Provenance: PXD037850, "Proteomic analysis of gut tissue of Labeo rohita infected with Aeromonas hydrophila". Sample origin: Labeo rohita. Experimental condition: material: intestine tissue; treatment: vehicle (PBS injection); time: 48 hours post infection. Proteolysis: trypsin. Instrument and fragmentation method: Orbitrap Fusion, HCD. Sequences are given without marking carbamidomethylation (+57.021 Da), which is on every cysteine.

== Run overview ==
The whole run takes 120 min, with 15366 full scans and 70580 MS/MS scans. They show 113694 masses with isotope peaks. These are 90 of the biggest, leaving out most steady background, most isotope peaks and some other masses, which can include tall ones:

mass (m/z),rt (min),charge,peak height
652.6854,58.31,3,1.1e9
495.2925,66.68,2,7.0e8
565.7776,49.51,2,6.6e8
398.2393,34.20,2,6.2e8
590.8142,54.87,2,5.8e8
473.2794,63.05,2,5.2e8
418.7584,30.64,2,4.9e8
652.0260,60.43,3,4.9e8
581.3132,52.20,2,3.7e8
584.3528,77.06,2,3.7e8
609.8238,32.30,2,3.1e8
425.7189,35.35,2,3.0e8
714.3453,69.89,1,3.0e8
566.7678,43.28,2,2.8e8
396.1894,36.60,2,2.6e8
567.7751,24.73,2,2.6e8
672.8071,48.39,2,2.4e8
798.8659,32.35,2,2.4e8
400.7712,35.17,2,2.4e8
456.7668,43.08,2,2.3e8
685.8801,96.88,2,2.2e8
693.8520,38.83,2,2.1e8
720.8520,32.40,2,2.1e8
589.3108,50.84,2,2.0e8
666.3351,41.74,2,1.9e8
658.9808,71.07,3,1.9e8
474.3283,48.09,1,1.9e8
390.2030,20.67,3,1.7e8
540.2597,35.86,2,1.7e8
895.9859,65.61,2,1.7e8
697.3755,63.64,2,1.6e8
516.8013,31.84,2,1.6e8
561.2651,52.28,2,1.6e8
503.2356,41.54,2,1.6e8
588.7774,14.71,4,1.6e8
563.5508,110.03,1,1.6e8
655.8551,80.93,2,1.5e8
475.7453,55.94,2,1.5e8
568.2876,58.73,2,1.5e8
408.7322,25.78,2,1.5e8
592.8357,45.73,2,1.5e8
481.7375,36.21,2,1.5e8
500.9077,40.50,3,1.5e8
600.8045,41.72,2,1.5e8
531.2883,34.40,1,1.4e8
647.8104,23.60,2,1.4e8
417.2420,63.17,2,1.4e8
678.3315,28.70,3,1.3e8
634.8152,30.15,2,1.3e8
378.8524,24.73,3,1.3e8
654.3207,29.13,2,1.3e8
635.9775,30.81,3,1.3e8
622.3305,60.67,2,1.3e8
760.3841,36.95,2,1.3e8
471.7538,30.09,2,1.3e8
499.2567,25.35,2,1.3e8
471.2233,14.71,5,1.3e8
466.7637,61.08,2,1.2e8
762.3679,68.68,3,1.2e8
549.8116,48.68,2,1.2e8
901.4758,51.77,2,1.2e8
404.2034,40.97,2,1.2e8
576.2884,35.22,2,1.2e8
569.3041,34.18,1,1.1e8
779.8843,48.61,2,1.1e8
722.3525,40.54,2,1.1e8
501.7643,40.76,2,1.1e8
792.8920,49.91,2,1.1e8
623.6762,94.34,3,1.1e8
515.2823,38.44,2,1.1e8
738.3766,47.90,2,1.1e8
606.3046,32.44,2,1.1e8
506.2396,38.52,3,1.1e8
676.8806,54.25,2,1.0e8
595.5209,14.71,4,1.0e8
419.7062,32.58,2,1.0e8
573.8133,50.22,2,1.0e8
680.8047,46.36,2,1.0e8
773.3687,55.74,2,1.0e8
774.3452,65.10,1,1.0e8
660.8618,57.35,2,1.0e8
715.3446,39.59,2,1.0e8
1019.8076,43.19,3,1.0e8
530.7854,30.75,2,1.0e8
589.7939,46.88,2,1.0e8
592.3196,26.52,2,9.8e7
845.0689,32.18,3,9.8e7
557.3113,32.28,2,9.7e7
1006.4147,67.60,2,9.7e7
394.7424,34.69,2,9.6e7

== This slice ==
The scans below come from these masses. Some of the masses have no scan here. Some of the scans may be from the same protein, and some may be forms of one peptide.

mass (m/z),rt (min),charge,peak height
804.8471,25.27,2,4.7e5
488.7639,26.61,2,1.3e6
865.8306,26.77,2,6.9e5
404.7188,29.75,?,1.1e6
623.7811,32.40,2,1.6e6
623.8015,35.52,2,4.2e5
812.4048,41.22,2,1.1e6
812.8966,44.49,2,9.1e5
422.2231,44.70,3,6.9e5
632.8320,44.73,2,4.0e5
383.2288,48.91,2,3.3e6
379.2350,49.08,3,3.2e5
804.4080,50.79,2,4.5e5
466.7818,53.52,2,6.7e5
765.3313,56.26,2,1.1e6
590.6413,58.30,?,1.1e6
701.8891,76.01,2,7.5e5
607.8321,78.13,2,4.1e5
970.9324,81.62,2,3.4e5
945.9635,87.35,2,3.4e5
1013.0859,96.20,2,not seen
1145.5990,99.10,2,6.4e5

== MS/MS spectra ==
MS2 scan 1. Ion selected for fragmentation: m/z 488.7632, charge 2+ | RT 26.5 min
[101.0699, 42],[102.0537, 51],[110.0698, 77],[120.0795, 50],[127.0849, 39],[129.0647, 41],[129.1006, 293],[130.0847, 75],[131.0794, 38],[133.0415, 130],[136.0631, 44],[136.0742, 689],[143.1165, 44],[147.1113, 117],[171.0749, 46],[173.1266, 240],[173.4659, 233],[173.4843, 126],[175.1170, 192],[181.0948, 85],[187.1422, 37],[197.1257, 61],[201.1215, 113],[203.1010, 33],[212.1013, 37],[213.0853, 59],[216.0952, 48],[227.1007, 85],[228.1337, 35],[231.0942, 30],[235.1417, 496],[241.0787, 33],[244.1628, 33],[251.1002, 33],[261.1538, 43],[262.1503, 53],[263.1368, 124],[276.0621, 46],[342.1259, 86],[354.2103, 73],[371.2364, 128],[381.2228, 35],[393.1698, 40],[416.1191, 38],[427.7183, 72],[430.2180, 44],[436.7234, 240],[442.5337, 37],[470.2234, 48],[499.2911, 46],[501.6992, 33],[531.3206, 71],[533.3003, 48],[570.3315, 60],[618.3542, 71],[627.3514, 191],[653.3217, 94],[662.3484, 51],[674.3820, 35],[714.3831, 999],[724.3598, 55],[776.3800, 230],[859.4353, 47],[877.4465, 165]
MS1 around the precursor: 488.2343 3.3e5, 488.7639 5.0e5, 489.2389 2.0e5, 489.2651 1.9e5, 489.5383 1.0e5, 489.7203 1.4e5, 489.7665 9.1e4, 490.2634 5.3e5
Ion assignments:
175.1170: y1+
371.2364: y3+
499.2911: y4+
570.3315: y5+
627.3514: y6+
714.3831: y7+
877.4465: y8+
263.1368: b2+
354.2103: y3-NH3+
859.4353: y8-H2O+
430.2180: y8-H2O++
235.1417: a2+
129.0647: internal-GA
197.1257: internal-PV
216.0952: internal-SGA
251.1002: internal-YS
101.0699: Q immonium
136.0742: Y immonium
Likeliest peptide: VYSGAQPVR
Conf.: confident, 99%
Runners-up: none close
Protein: Basement membrane-specific heparan sulfate proteoglycan core protein (H4Q32_015702, A0ABQ8LG78)

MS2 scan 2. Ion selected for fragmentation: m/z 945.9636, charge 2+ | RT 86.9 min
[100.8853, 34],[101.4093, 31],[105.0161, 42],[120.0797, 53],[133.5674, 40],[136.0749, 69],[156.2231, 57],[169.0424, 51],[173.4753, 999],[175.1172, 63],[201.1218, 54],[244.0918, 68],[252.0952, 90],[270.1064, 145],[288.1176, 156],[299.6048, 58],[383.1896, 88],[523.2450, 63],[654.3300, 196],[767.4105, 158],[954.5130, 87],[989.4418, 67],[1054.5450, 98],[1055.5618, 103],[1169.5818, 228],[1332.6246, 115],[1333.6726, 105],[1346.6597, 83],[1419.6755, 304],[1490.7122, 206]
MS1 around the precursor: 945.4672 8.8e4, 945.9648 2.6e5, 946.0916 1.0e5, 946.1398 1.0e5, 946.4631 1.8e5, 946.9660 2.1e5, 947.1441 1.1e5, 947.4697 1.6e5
Ion assignments:
175.1172: y1+
654.3300: y5+
767.4105: y6+
1169.5818: y10+
1419.6755: y12+
1490.7122: y13+
288.1176: b3+
270.1064: b3-H2O+
383.1896: b4-H2O+
120.0797: F immonium
136.0749: Y immonium
Likeliest peptide: EGTIASYDTSVIGFQFR
Conf.: probable, 90%
Runners-up: none close
Protein: Basement membrane-specific heparan sulfate proteoglycan core protein (H4Q32_015702, A0ABQ8LG78)

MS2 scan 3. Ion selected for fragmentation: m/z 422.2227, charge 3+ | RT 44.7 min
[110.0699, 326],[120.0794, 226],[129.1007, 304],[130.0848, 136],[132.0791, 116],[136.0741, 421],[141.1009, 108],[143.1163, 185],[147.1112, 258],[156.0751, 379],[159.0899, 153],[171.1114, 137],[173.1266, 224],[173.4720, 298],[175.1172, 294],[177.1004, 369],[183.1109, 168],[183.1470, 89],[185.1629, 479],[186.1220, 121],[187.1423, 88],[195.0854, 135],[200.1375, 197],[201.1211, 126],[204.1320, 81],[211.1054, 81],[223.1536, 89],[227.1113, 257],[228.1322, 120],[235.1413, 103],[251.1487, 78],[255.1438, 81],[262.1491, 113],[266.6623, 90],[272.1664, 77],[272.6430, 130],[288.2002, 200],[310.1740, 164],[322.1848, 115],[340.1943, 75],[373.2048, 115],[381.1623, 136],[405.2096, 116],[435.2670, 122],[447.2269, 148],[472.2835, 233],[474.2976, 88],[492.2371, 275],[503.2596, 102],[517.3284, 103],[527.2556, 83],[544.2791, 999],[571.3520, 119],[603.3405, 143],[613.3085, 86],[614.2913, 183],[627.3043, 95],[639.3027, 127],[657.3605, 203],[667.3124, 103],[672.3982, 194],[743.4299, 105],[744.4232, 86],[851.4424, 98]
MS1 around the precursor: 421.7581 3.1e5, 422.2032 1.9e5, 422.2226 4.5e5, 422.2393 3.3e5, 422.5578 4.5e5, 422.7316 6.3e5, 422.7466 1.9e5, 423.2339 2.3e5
Ion assignments:
175.1172: y1+
262.1491: y2+
447.2269: y4+
544.2791: y5+
272.6430: y5++
657.3605: y6+
851.4424: y8+
228.1322: b2+
527.2556: y5-NH3+
211.1054: b2-NH3+
200.1375: a2+
381.1623: internal-WGH
110.0699: H immonium
159.0899: W immonium
Likeliest peptide: LNWGHIPANSR
Conf.: confident, 99%
Runners-up: none close
Protein: Basement membrane-specific heparan sulfate proteoglycan core protein (H4Q32_015702, A0ABQ8LG78)

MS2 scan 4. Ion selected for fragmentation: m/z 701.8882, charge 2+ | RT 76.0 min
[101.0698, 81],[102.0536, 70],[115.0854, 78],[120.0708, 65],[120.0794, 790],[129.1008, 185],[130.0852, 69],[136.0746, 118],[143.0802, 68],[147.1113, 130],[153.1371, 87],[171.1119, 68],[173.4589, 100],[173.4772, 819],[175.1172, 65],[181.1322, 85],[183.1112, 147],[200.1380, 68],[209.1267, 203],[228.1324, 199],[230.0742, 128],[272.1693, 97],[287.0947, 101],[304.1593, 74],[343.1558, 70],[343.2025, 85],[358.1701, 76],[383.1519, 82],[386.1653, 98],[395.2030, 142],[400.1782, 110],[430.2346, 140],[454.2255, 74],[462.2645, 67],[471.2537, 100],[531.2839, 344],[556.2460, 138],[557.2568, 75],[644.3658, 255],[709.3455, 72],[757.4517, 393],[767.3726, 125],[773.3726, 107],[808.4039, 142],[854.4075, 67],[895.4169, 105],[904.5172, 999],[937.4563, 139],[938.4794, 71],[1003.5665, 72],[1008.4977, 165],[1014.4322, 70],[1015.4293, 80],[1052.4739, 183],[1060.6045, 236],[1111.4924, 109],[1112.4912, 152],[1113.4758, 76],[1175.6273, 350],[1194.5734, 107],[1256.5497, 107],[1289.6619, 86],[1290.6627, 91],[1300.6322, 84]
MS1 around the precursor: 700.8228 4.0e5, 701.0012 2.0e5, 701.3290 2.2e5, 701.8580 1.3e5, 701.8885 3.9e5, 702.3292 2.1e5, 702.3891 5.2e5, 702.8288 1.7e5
Ion assignments:
175.1172: y1+
272.1693: y2+
343.2025: y3+
430.2346: y4+
531.2839: y5+
644.3658: y6+
757.4517: y7+
904.5172: y8+
1060.6045: y10+
1175.6273: y11+
1289.6619: y12+
228.1324: b2+
343.1558: b3+
400.1782: b4+
383.1519: b4-NH3+
200.1380: a2+
230.0742: internal-ND
287.0947: internal-NDG
386.1653: internal-NDGV
120.0794: F immonium
1290.6627: y12+ isotope
Likeliest peptide: INDGVFLLTSAPR
Conf.: confident, 99%
Runners-up: none close
Protein: Splicing factor, proline- and glutamine-rich (H4Q32_006128, A0ABQ8LQ81)

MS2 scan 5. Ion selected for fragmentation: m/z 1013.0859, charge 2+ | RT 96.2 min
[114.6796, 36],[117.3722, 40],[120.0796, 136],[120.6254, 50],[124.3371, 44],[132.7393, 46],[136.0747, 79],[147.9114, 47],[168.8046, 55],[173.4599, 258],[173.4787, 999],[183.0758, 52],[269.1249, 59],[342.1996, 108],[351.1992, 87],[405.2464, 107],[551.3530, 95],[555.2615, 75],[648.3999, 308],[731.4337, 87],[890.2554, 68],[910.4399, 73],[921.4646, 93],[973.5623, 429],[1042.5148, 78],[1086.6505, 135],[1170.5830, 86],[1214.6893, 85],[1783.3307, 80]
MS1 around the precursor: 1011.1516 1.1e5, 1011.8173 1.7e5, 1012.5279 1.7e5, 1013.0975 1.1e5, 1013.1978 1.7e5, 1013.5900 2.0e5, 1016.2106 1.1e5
Ion assignments:
551.3530: y5+
648.3999: y6+
973.5623: y9+
1086.6505: y10+
1214.6893: y11+
342.1996: b3+
405.2464: internal-PPPI
Likeliest peptide: LLDLENIQIPEVPPPIPK
Conf.: probable, 90%
Runners-up: none close
Protein: Engulfment and cell motility 1 isoform X2 (ROHU_021038, A0A498N309)

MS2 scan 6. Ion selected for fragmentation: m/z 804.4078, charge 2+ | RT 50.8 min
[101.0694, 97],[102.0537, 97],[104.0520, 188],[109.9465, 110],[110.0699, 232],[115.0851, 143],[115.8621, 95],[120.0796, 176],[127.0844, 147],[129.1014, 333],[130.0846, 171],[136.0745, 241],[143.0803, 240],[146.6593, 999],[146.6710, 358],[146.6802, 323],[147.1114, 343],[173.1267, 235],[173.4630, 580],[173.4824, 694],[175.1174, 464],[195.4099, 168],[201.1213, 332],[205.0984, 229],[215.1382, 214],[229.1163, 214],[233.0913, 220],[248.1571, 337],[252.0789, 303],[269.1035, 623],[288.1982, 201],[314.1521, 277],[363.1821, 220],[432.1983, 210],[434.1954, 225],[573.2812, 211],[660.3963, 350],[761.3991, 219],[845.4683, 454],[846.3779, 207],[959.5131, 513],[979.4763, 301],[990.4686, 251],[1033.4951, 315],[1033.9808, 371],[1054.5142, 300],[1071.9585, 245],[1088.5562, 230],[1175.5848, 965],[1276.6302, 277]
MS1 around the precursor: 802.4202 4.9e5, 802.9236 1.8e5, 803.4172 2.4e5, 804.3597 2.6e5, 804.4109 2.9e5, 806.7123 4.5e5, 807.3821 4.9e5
Ion assignments:
175.1174: y1+
288.1982: y2+
660.3963: y6+
845.4683: y8+
959.5131: y9+
1088.5562: y10+
1175.5848: y11+
1276.6302: y12+
201.1213: b2+
314.1521: b3-H2O+
173.1267: a2+
101.0694: Q immonium
102.0537: E immonium
104.0520: M immonium
Likeliest peptide: VTMTSENGQGTLTIR
Conf.: confident, 99%
Runners-up: none close
Protein: Basement membrane-specific heparan sulfate proteoglycan core protein (H4Q32_015702, A0ABQ8LG78)

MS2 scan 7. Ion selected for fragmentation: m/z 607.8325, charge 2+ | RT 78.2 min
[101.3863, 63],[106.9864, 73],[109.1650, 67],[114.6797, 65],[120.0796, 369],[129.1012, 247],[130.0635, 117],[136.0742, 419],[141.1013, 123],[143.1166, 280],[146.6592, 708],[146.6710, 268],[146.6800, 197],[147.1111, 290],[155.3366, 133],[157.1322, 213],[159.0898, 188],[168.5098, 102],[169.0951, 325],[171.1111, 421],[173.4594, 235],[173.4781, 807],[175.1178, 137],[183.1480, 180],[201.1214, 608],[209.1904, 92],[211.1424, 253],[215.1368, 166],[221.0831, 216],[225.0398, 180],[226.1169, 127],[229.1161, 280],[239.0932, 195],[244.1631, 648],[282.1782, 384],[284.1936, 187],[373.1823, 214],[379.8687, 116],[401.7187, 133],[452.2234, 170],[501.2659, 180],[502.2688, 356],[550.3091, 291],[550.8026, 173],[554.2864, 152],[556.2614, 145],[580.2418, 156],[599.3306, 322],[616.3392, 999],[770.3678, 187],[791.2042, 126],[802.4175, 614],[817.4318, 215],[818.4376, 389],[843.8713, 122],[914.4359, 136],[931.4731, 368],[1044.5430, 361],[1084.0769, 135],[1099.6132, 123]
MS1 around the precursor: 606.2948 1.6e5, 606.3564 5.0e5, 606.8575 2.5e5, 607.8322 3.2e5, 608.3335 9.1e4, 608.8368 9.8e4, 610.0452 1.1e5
Ion assignments:
147.1111: y1+
244.1631: y2+
616.3392: y6+
802.4175: y7+
1044.5430: y9+
171.1111: b2+
284.1936: b3+
129.1012: y1-H2O+
914.4359: y8-NH3+
143.1166: a2+
226.1169: internal-PGA
373.1823: internal-PGAF
120.0796: F immonium
159.0898: W immonium
Likeliest peptide: VAIEWPGAFPK
Conf.: confident, 99%
Runners-up: none close
Protein: Engulfment and cell motility 1 isoform X2 (ROHU_021038, A0A498N309)

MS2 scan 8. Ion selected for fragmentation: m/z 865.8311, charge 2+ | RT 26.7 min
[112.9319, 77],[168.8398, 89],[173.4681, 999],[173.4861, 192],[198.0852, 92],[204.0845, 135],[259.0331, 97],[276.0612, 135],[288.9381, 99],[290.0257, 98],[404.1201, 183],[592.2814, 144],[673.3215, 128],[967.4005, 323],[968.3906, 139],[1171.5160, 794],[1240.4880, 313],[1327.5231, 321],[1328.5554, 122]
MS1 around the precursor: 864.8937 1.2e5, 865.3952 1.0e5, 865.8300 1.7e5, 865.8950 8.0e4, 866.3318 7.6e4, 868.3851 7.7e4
Ion assignments:
592.2814: y5+
967.4005: y9+
1240.4880: y12+
1327.5231: y13+
276.0612: b2+
404.1201: b3+
Likeliest peptide: CDQSGSEGCSATGVCR
Conf.: probable, 90%
Runners-up: none close
Protein: Basement membrane-specific heparan sulfate proteoglycan core protein (H4Q32_015702, A0ABQ8LG78)

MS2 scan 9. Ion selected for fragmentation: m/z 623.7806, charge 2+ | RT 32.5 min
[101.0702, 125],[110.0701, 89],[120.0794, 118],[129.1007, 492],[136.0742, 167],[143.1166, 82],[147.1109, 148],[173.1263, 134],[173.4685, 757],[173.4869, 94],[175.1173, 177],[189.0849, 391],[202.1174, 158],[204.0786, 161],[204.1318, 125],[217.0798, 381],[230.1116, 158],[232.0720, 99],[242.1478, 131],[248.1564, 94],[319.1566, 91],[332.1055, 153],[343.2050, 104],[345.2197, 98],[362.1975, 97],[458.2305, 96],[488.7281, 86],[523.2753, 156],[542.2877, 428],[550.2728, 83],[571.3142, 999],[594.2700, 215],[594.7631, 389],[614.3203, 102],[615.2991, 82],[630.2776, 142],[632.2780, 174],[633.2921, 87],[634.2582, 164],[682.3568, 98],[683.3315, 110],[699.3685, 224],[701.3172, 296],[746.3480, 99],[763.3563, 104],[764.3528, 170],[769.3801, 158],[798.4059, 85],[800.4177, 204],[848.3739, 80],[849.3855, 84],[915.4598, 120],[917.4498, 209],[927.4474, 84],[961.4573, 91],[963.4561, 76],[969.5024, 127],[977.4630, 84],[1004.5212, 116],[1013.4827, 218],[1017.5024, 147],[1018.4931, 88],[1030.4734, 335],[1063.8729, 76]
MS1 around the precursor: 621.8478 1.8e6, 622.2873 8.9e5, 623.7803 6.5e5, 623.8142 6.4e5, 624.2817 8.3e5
Ion assignments:
175.1173: y1+
345.2197: y3+
571.3142: y5+
699.3685: y6+
800.4177: y7+
458.2305: y8++
1030.4734: y9+
217.0798: b2+
332.1055: b3+
189.0849: a2+
101.0702: Q immonium
Likeliest peptide: SEDDTQPEGLR
Conf.: confident, 99%
Runners-up: none close
Protein: Splicing factor, proline- and glutamine-rich (H4Q32_006128, A0ABQ8LQ81)

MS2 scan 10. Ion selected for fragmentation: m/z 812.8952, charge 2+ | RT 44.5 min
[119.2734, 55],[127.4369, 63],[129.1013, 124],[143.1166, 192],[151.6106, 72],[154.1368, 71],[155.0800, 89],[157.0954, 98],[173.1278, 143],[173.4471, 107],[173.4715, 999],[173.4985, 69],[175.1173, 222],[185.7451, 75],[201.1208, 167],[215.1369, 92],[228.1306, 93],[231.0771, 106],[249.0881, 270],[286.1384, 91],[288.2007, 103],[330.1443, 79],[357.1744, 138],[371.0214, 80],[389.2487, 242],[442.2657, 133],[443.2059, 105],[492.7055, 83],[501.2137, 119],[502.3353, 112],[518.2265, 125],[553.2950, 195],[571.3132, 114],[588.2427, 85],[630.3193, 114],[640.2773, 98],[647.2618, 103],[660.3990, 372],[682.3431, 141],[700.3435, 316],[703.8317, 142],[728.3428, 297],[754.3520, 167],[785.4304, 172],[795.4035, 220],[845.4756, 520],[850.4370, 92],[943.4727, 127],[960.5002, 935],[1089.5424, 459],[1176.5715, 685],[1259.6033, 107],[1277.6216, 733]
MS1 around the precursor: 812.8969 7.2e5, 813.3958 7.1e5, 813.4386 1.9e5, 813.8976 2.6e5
Relative to scan 6, this peptide measures about 16.97 Da heavier. Recurring here: scan 6's b2+, y1+, y2+, y6+ and y8+.
Ion assignments:
175.1173: y1+
288.2007: y2+
389.2487: y3+
502.3353: y4+
660.3990: y6+
845.4756: y8+
960.5002: y9+
1089.5424: y10+
1176.5715: y11+
1277.6216: y12+
201.1208: b2+
943.4727: y9-NH3+
1259.6033: y12-H2O+
703.8317: y13-H2O++
754.3520: y14-H2O++
330.1443: b3-H2O+
518.2265: b5-H2O+
647.2618: b6-H2O+
173.1278: a2+
215.1369: internal-TL
231.0771: internal-TM[Oxidation]-H2O
249.0881: internal-TM[Oxidation]
Likeliest peptide: VTM[Oxidation]TSEN[Deamidated]GQGTLTIR
Conf.: confident, 99%
Runners-up: none close
Protein: Basement membrane-specific heparan sulfate proteoglycan core protein (H4Q32_015702, A0ABQ8LG78)

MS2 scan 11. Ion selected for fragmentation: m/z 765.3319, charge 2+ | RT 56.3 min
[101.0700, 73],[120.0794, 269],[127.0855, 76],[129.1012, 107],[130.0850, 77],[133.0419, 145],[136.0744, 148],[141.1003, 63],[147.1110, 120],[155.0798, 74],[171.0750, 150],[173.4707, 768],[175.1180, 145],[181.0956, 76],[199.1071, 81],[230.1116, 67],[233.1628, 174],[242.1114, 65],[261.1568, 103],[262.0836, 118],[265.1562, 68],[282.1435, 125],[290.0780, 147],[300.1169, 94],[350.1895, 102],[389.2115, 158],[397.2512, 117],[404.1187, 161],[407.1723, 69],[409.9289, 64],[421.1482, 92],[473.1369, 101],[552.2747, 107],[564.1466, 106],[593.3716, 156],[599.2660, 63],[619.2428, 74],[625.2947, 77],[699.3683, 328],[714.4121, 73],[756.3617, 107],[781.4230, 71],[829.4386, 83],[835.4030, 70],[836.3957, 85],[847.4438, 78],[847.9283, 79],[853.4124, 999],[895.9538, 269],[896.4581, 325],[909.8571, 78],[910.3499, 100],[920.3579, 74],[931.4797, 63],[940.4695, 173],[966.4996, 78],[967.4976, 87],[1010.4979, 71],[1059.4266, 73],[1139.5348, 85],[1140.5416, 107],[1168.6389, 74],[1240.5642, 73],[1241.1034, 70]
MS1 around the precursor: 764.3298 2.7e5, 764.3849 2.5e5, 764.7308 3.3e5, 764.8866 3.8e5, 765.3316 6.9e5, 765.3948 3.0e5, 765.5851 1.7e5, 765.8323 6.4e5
Ion assignments:
147.1110: y1+
389.2115: y4+
552.2747: y5+
756.3617: y7+
853.4124: y8+
966.4996: y9+
1240.5642: y11+
290.0780: b2+
404.1187: b3+
564.1466: b4+
129.1012: y1-H2O+
130.0850: y1-NH3+
836.3957: y8-NH3+
133.0419: a1+
262.0836: a2+
120.0794: F immonium
136.0744: Y immonium
967.4976: y9+ isotope
Likeliest peptide: CENCLPGFYGNAK
Conf.: confident, 99%
Runners-up: none close
Protein: Basement membrane-specific heparan sulfate proteoglycan core protein (H4Q32_015702, A0ABQ8LG78)

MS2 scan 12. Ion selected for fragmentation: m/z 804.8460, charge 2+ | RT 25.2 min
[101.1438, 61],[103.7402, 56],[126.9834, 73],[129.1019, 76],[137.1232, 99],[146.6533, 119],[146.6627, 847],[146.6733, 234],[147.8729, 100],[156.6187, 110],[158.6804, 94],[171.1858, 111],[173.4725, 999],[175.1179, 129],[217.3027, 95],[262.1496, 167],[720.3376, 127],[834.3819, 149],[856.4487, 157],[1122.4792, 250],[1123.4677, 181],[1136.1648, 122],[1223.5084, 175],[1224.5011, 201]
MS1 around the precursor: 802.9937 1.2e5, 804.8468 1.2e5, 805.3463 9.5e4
Ion assignments:
175.1179: y1+
262.1496: y2+
720.3376: y6+
834.3819: y7+
1122.4792: y9+
1223.5084: y10+
1224.5011: y10+ isotope
Likeliest peptide: ADQATCQNGQCISR
Conf.: probable, 90%
Runners-up: none close
Protein: Basement membrane-specific heparan sulfate proteoglycan core protein (H4Q32_015702, A0ABQ8LG78)

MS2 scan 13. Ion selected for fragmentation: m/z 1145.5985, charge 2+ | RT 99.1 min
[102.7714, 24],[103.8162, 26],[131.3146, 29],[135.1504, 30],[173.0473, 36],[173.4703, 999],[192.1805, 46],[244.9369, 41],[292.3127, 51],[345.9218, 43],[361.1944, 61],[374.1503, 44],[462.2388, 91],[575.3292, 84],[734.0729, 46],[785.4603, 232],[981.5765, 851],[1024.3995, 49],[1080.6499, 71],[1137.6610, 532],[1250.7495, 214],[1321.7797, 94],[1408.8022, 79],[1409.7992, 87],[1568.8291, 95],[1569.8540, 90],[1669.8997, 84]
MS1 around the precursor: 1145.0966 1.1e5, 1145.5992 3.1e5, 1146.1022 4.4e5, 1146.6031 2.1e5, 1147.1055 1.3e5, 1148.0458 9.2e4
Ion assignments:
361.1944: y2+
462.2388: y3+
575.3292: y4+
785.4603: y6+
981.5765: y8+
1080.6499: y9+
1137.6610: y10+
1250.7495: y11+
1321.7797: y12+
1408.8022: y13+
1568.8291: y14+
1669.8997: y15+
1409.7992: y13+ isotope
Likeliest peptide: GDTVTFTCSAIGVPVPIITWR
Conf.: confident, 99%
Runners-up: none close
Protein: Basement membrane-specific heparan sulfate proteoglycan core protein (H4Q32_015702, A0ABQ8LG78)

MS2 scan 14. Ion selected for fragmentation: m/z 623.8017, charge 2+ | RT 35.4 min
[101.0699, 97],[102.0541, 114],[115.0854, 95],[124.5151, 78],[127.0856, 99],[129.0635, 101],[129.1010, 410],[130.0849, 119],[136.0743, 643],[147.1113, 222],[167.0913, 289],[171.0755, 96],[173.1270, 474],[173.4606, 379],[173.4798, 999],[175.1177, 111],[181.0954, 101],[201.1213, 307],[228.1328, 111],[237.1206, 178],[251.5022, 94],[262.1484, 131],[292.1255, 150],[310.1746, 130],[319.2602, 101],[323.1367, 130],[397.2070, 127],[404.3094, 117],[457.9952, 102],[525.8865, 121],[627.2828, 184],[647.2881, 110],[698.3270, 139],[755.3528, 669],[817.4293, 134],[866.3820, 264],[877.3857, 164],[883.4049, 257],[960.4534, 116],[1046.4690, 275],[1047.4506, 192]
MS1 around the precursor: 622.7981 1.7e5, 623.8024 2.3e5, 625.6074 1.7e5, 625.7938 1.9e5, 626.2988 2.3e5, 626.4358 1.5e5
Ion assignments:
147.1113: y1+
310.1746: y2+
397.2070: y3+
627.2828: y5+
698.3270: y6+
755.3528: y7+
883.4049: y8+
1046.4690: y9+
201.1213: b2+
129.1010: y1-H2O+
130.0849: y1-NH3+
866.3820: y8-NH3+
173.1270: a2+
129.0635: internal-GA
292.1255: internal-YQ
101.0699: Q immonium
102.0541: E immonium
136.0743: Y immonium
Likeliest peptide: VTYQGATESYK
Conf.: confident, 99%
Runners-up: none close
Protein: Complement C3-like protein (ROHU_002288, A0A498NZ43)

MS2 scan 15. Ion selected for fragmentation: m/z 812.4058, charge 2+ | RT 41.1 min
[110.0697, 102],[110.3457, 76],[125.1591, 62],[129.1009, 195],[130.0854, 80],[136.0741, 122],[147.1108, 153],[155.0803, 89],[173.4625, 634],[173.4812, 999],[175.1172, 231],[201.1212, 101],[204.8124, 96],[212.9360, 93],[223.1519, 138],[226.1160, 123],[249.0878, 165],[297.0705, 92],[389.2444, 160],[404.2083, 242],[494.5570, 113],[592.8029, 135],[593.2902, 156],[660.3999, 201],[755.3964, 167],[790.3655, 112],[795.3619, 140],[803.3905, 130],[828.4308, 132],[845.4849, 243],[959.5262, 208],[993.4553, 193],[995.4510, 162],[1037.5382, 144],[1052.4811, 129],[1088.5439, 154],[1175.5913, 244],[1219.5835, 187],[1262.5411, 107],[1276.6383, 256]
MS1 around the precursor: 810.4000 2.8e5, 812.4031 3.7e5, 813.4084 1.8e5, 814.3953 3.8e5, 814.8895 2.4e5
Compared with scan 10, this peptide measures about 0.98 Da lighter. Shared peaks include that scan's b2+, y1+, y3+, y6+ and y8+. Moved by the same mass: that scan's y9+ to 959.5262, y10+ to 1088.5439, y11+ to 1175.5913, y12+ to 1276.6383.
Ion assignments:
175.1172: y1+
389.2444: y3+
660.3999: y6+
845.4849: y8+
959.5262: y9+
1088.5439: y10+
1175.5913: y11+
1276.6383: y12+
201.1212: b2+
803.3905: parent-H2O++
Likeliest peptide: VTM[Oxidation]TSENGQGTLTIR
Conf.: confident, 99%
Runners-up: none close
Protein: Basement membrane-specific heparan sulfate proteoglycan core protein (H4Q32_015702, A0ABQ8LG78)

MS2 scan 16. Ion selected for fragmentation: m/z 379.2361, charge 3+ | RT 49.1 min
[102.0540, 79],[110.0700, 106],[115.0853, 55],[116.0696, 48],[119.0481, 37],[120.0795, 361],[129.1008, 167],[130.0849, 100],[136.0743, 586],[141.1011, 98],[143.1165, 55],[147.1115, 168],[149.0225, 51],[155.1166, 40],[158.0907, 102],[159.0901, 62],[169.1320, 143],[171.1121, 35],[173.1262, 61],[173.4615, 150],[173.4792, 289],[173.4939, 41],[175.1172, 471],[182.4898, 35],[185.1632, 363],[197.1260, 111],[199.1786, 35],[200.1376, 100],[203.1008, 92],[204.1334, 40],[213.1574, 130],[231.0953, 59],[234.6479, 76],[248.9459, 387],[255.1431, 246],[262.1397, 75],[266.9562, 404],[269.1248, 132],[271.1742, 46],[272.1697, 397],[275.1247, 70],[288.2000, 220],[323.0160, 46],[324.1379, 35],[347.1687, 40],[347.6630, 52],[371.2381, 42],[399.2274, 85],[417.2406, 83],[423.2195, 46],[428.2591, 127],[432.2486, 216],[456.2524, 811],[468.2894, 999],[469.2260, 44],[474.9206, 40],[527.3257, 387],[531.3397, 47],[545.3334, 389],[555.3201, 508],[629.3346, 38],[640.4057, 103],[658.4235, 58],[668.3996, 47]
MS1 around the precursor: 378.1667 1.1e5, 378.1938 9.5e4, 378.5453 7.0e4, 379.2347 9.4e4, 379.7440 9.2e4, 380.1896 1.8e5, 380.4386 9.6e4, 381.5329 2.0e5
Ion assignments:
175.1172: y1+
272.1697: y2+
371.2381: y3+
468.2894: y4+
234.6479: y4++
456.2524: b4+
555.3201: b5+
668.3996: b6+
158.0907: y1-NH3+
255.1431: y2-NH3+
428.2591: a4+
527.3257: a5+
640.4057: a6+
102.0540: E immonium
Likeliest peptide: RLGEVIPVPR
Conf.: confident, 99%
Runners-up: none close
Protein: a variant or close relative of Basement membrane-specific heparan sulfate proteoglycan core protein (H4Q32_015702, A0ABQ8LG78)

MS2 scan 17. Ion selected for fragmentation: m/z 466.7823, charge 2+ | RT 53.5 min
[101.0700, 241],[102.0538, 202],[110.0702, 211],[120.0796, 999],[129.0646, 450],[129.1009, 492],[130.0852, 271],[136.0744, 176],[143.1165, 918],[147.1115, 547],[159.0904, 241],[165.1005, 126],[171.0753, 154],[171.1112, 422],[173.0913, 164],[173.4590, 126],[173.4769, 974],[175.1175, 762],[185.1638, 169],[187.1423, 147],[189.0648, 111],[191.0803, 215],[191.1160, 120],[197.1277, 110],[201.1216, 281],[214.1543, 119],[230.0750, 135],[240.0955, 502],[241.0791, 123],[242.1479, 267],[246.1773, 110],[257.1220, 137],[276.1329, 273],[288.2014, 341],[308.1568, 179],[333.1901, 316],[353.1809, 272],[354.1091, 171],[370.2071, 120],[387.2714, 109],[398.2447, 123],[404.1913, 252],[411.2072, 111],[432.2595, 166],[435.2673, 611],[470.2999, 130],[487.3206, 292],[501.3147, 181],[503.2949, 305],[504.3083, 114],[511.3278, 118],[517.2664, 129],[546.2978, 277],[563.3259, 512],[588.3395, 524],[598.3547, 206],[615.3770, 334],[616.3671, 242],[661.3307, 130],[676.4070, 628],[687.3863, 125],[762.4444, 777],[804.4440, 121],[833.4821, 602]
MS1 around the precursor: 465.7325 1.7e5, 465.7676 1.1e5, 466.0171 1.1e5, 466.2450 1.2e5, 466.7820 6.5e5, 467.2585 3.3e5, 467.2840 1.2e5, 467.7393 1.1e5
Ion assignments:
147.1115: y1+
246.1773: y2+
487.3206: y4+
615.3770: y5+
762.4444: y6+
833.4821: y7+
171.1112: b2+
129.1009: y1-H2O+
130.0852: y1-NH3+
598.3547: y5-NH3+
143.1165: a2+
370.2071: internal-QQL
404.1913: internal-FQQ
101.0700: Q immonium
120.0796: F immonium
Likeliest peptide: VAFQQLVK
Conf.: confident, 99%
Runners-up: none close
Protein: NACHT, LRR and PYD domains-containing protein 3 (H4Q32_025714, A0ABQ8L9S8)

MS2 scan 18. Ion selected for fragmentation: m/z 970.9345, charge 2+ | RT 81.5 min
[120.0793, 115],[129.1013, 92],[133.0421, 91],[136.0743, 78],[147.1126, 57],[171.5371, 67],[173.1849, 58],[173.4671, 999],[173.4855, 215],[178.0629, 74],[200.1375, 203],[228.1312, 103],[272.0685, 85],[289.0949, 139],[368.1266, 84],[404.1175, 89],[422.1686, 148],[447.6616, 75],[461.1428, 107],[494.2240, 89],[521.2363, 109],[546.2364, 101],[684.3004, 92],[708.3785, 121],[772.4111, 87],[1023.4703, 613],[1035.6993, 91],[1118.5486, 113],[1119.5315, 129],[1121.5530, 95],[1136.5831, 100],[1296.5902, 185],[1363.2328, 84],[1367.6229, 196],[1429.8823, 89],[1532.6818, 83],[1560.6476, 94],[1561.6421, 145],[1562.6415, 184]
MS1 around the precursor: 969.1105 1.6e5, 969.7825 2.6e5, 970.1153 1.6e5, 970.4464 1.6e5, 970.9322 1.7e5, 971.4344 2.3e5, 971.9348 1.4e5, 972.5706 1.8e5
Ion assignments:
147.1126: y1+
422.1686: y3+
521.2363: y4+
684.3004: y5+
1023.4703: y8+
1296.5902: y10+
1367.6229: y11+
289.0949: b2+
404.1175: b3+
461.1428: b4+
129.1013: y1-H2O+
1118.5486: y9-H2O+
1119.5315: y9-NH3+
272.0685: b2-NH3+
133.0421: a1+
136.0743: Y immonium
Likeliest peptide: CQDGLACIPLEYVCDK
Conf.: confident, 99%
Runners-up: none close
Protein: Basement membrane-specific heparan sulfate proteoglycan core protein (H4Q32_015702, A0ABQ8LG78)

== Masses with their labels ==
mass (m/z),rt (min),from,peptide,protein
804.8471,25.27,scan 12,ADQATCQNGQCISR,Basement membrane-specific heparan sulfate proteoglycan core protein (A0ABQ8LG78)
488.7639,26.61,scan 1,VYSGAQPVR,Basement membrane-specific heparan sulfate proteoglycan core protein (A0ABQ8LG78)
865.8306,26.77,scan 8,CDQSGSEGCSATGVCR,Basement membrane-specific heparan sulfate proteoglycan core protein (A0ABQ8LG78)
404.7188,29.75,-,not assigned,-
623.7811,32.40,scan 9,SEDDTQPEGLR,"Splicing factor, proline- and glutamine-rich (A0ABQ8LQ81)"
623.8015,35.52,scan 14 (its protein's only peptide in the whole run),VTYQGATESYK,Complement C3-like protein (A0A498NZ43) (rests on one peptide)
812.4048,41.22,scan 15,VTM[Oxidation]TSENGQGTLTIR,Basement membrane-specific heparan sulfate proteoglycan core protein (A0ABQ8LG78)
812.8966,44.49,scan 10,VTM[Oxidation]TSEN[Deamidated]GQGTLTIR,Basement membrane-specific heparan sulfate proteoglycan core protein (A0ABQ8LG78)
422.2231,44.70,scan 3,LNWGHIPANSR,Basement membrane-specific heparan sulfate proteoglycan core protein (A0ABQ8LG78)
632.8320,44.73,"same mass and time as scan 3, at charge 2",LNWGHIPANSR,Basement membrane-specific heparan sulfate proteoglycan core protein (A0ABQ8LG78)
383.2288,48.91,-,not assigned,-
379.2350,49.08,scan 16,RLGEVIPVPR,a variant or close relative of Basement membrane-specific heparan sulfate proteoglycan core protein (A0ABQ8LG78)
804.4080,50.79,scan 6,VTMTSENGQGTLTIR,Basement membrane-specific heparan sulfate proteoglycan core protein (A0ABQ8LG78)
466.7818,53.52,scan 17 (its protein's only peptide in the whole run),VAFQQLVK,"NACHT, LRR and PYD domains-containing protein 3 (A0ABQ8L9S8) (rests on one peptide)"
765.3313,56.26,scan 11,CENCLPGFYGNAK,Basement membrane-specific heparan sulfate proteoglycan core protein (A0ABQ8LG78)
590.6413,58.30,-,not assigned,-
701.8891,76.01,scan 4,INDGVFLLTSAPR,"Splicing factor, proline- and glutamine-rich (A0ABQ8LQ81)"
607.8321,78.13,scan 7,VAIEWPGAFPK,Engulfment and cell motility 1 isoform X2 (A0A498N309)
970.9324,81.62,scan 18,CQDGLACIPLEYVCDK,Basement membrane-specific heparan sulfate proteoglycan core protein (A0ABQ8LG78)
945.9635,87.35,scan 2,EGTIASYDTSVIGFQFR,Basement membrane-specific heparan sulfate proteoglycan core protein (A0ABQ8LG78)
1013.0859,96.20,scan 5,LLDLENIQIPEVPPPIPK,Engulfment and cell motility 1 isoform X2 (A0A498N309)
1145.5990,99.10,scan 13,GDTVTFTCSAIGVPVPIITWR,Basement membrane-specific heparan sulfate proteoglycan core protein (A0ABQ8LG78)

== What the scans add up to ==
- Scans 1, 2, 3, 6, 8, 10, 11, 12, 13, 15, 16 and 18: 10 peptides of Basement membrane-specific heparan sulfate proteoglycan core protein (H4Q32_015702, A0ABQ8LG78) or of its close relatives.
- Scans 4 and 9: 2 peptides of Splicing factor, proline- and glutamine-rich (H4Q32_006128, A0ABQ8LQ81). These scans cover residues 172-182 and 334-346 of its 598 residues.
- Scans 5 and 7: 2 peptides of Engulfment and cell motility 1 isoform X2 (ROHU_021038, A0A498N309). These scans cover residues 10-20 and 685-702 of its 714 residues.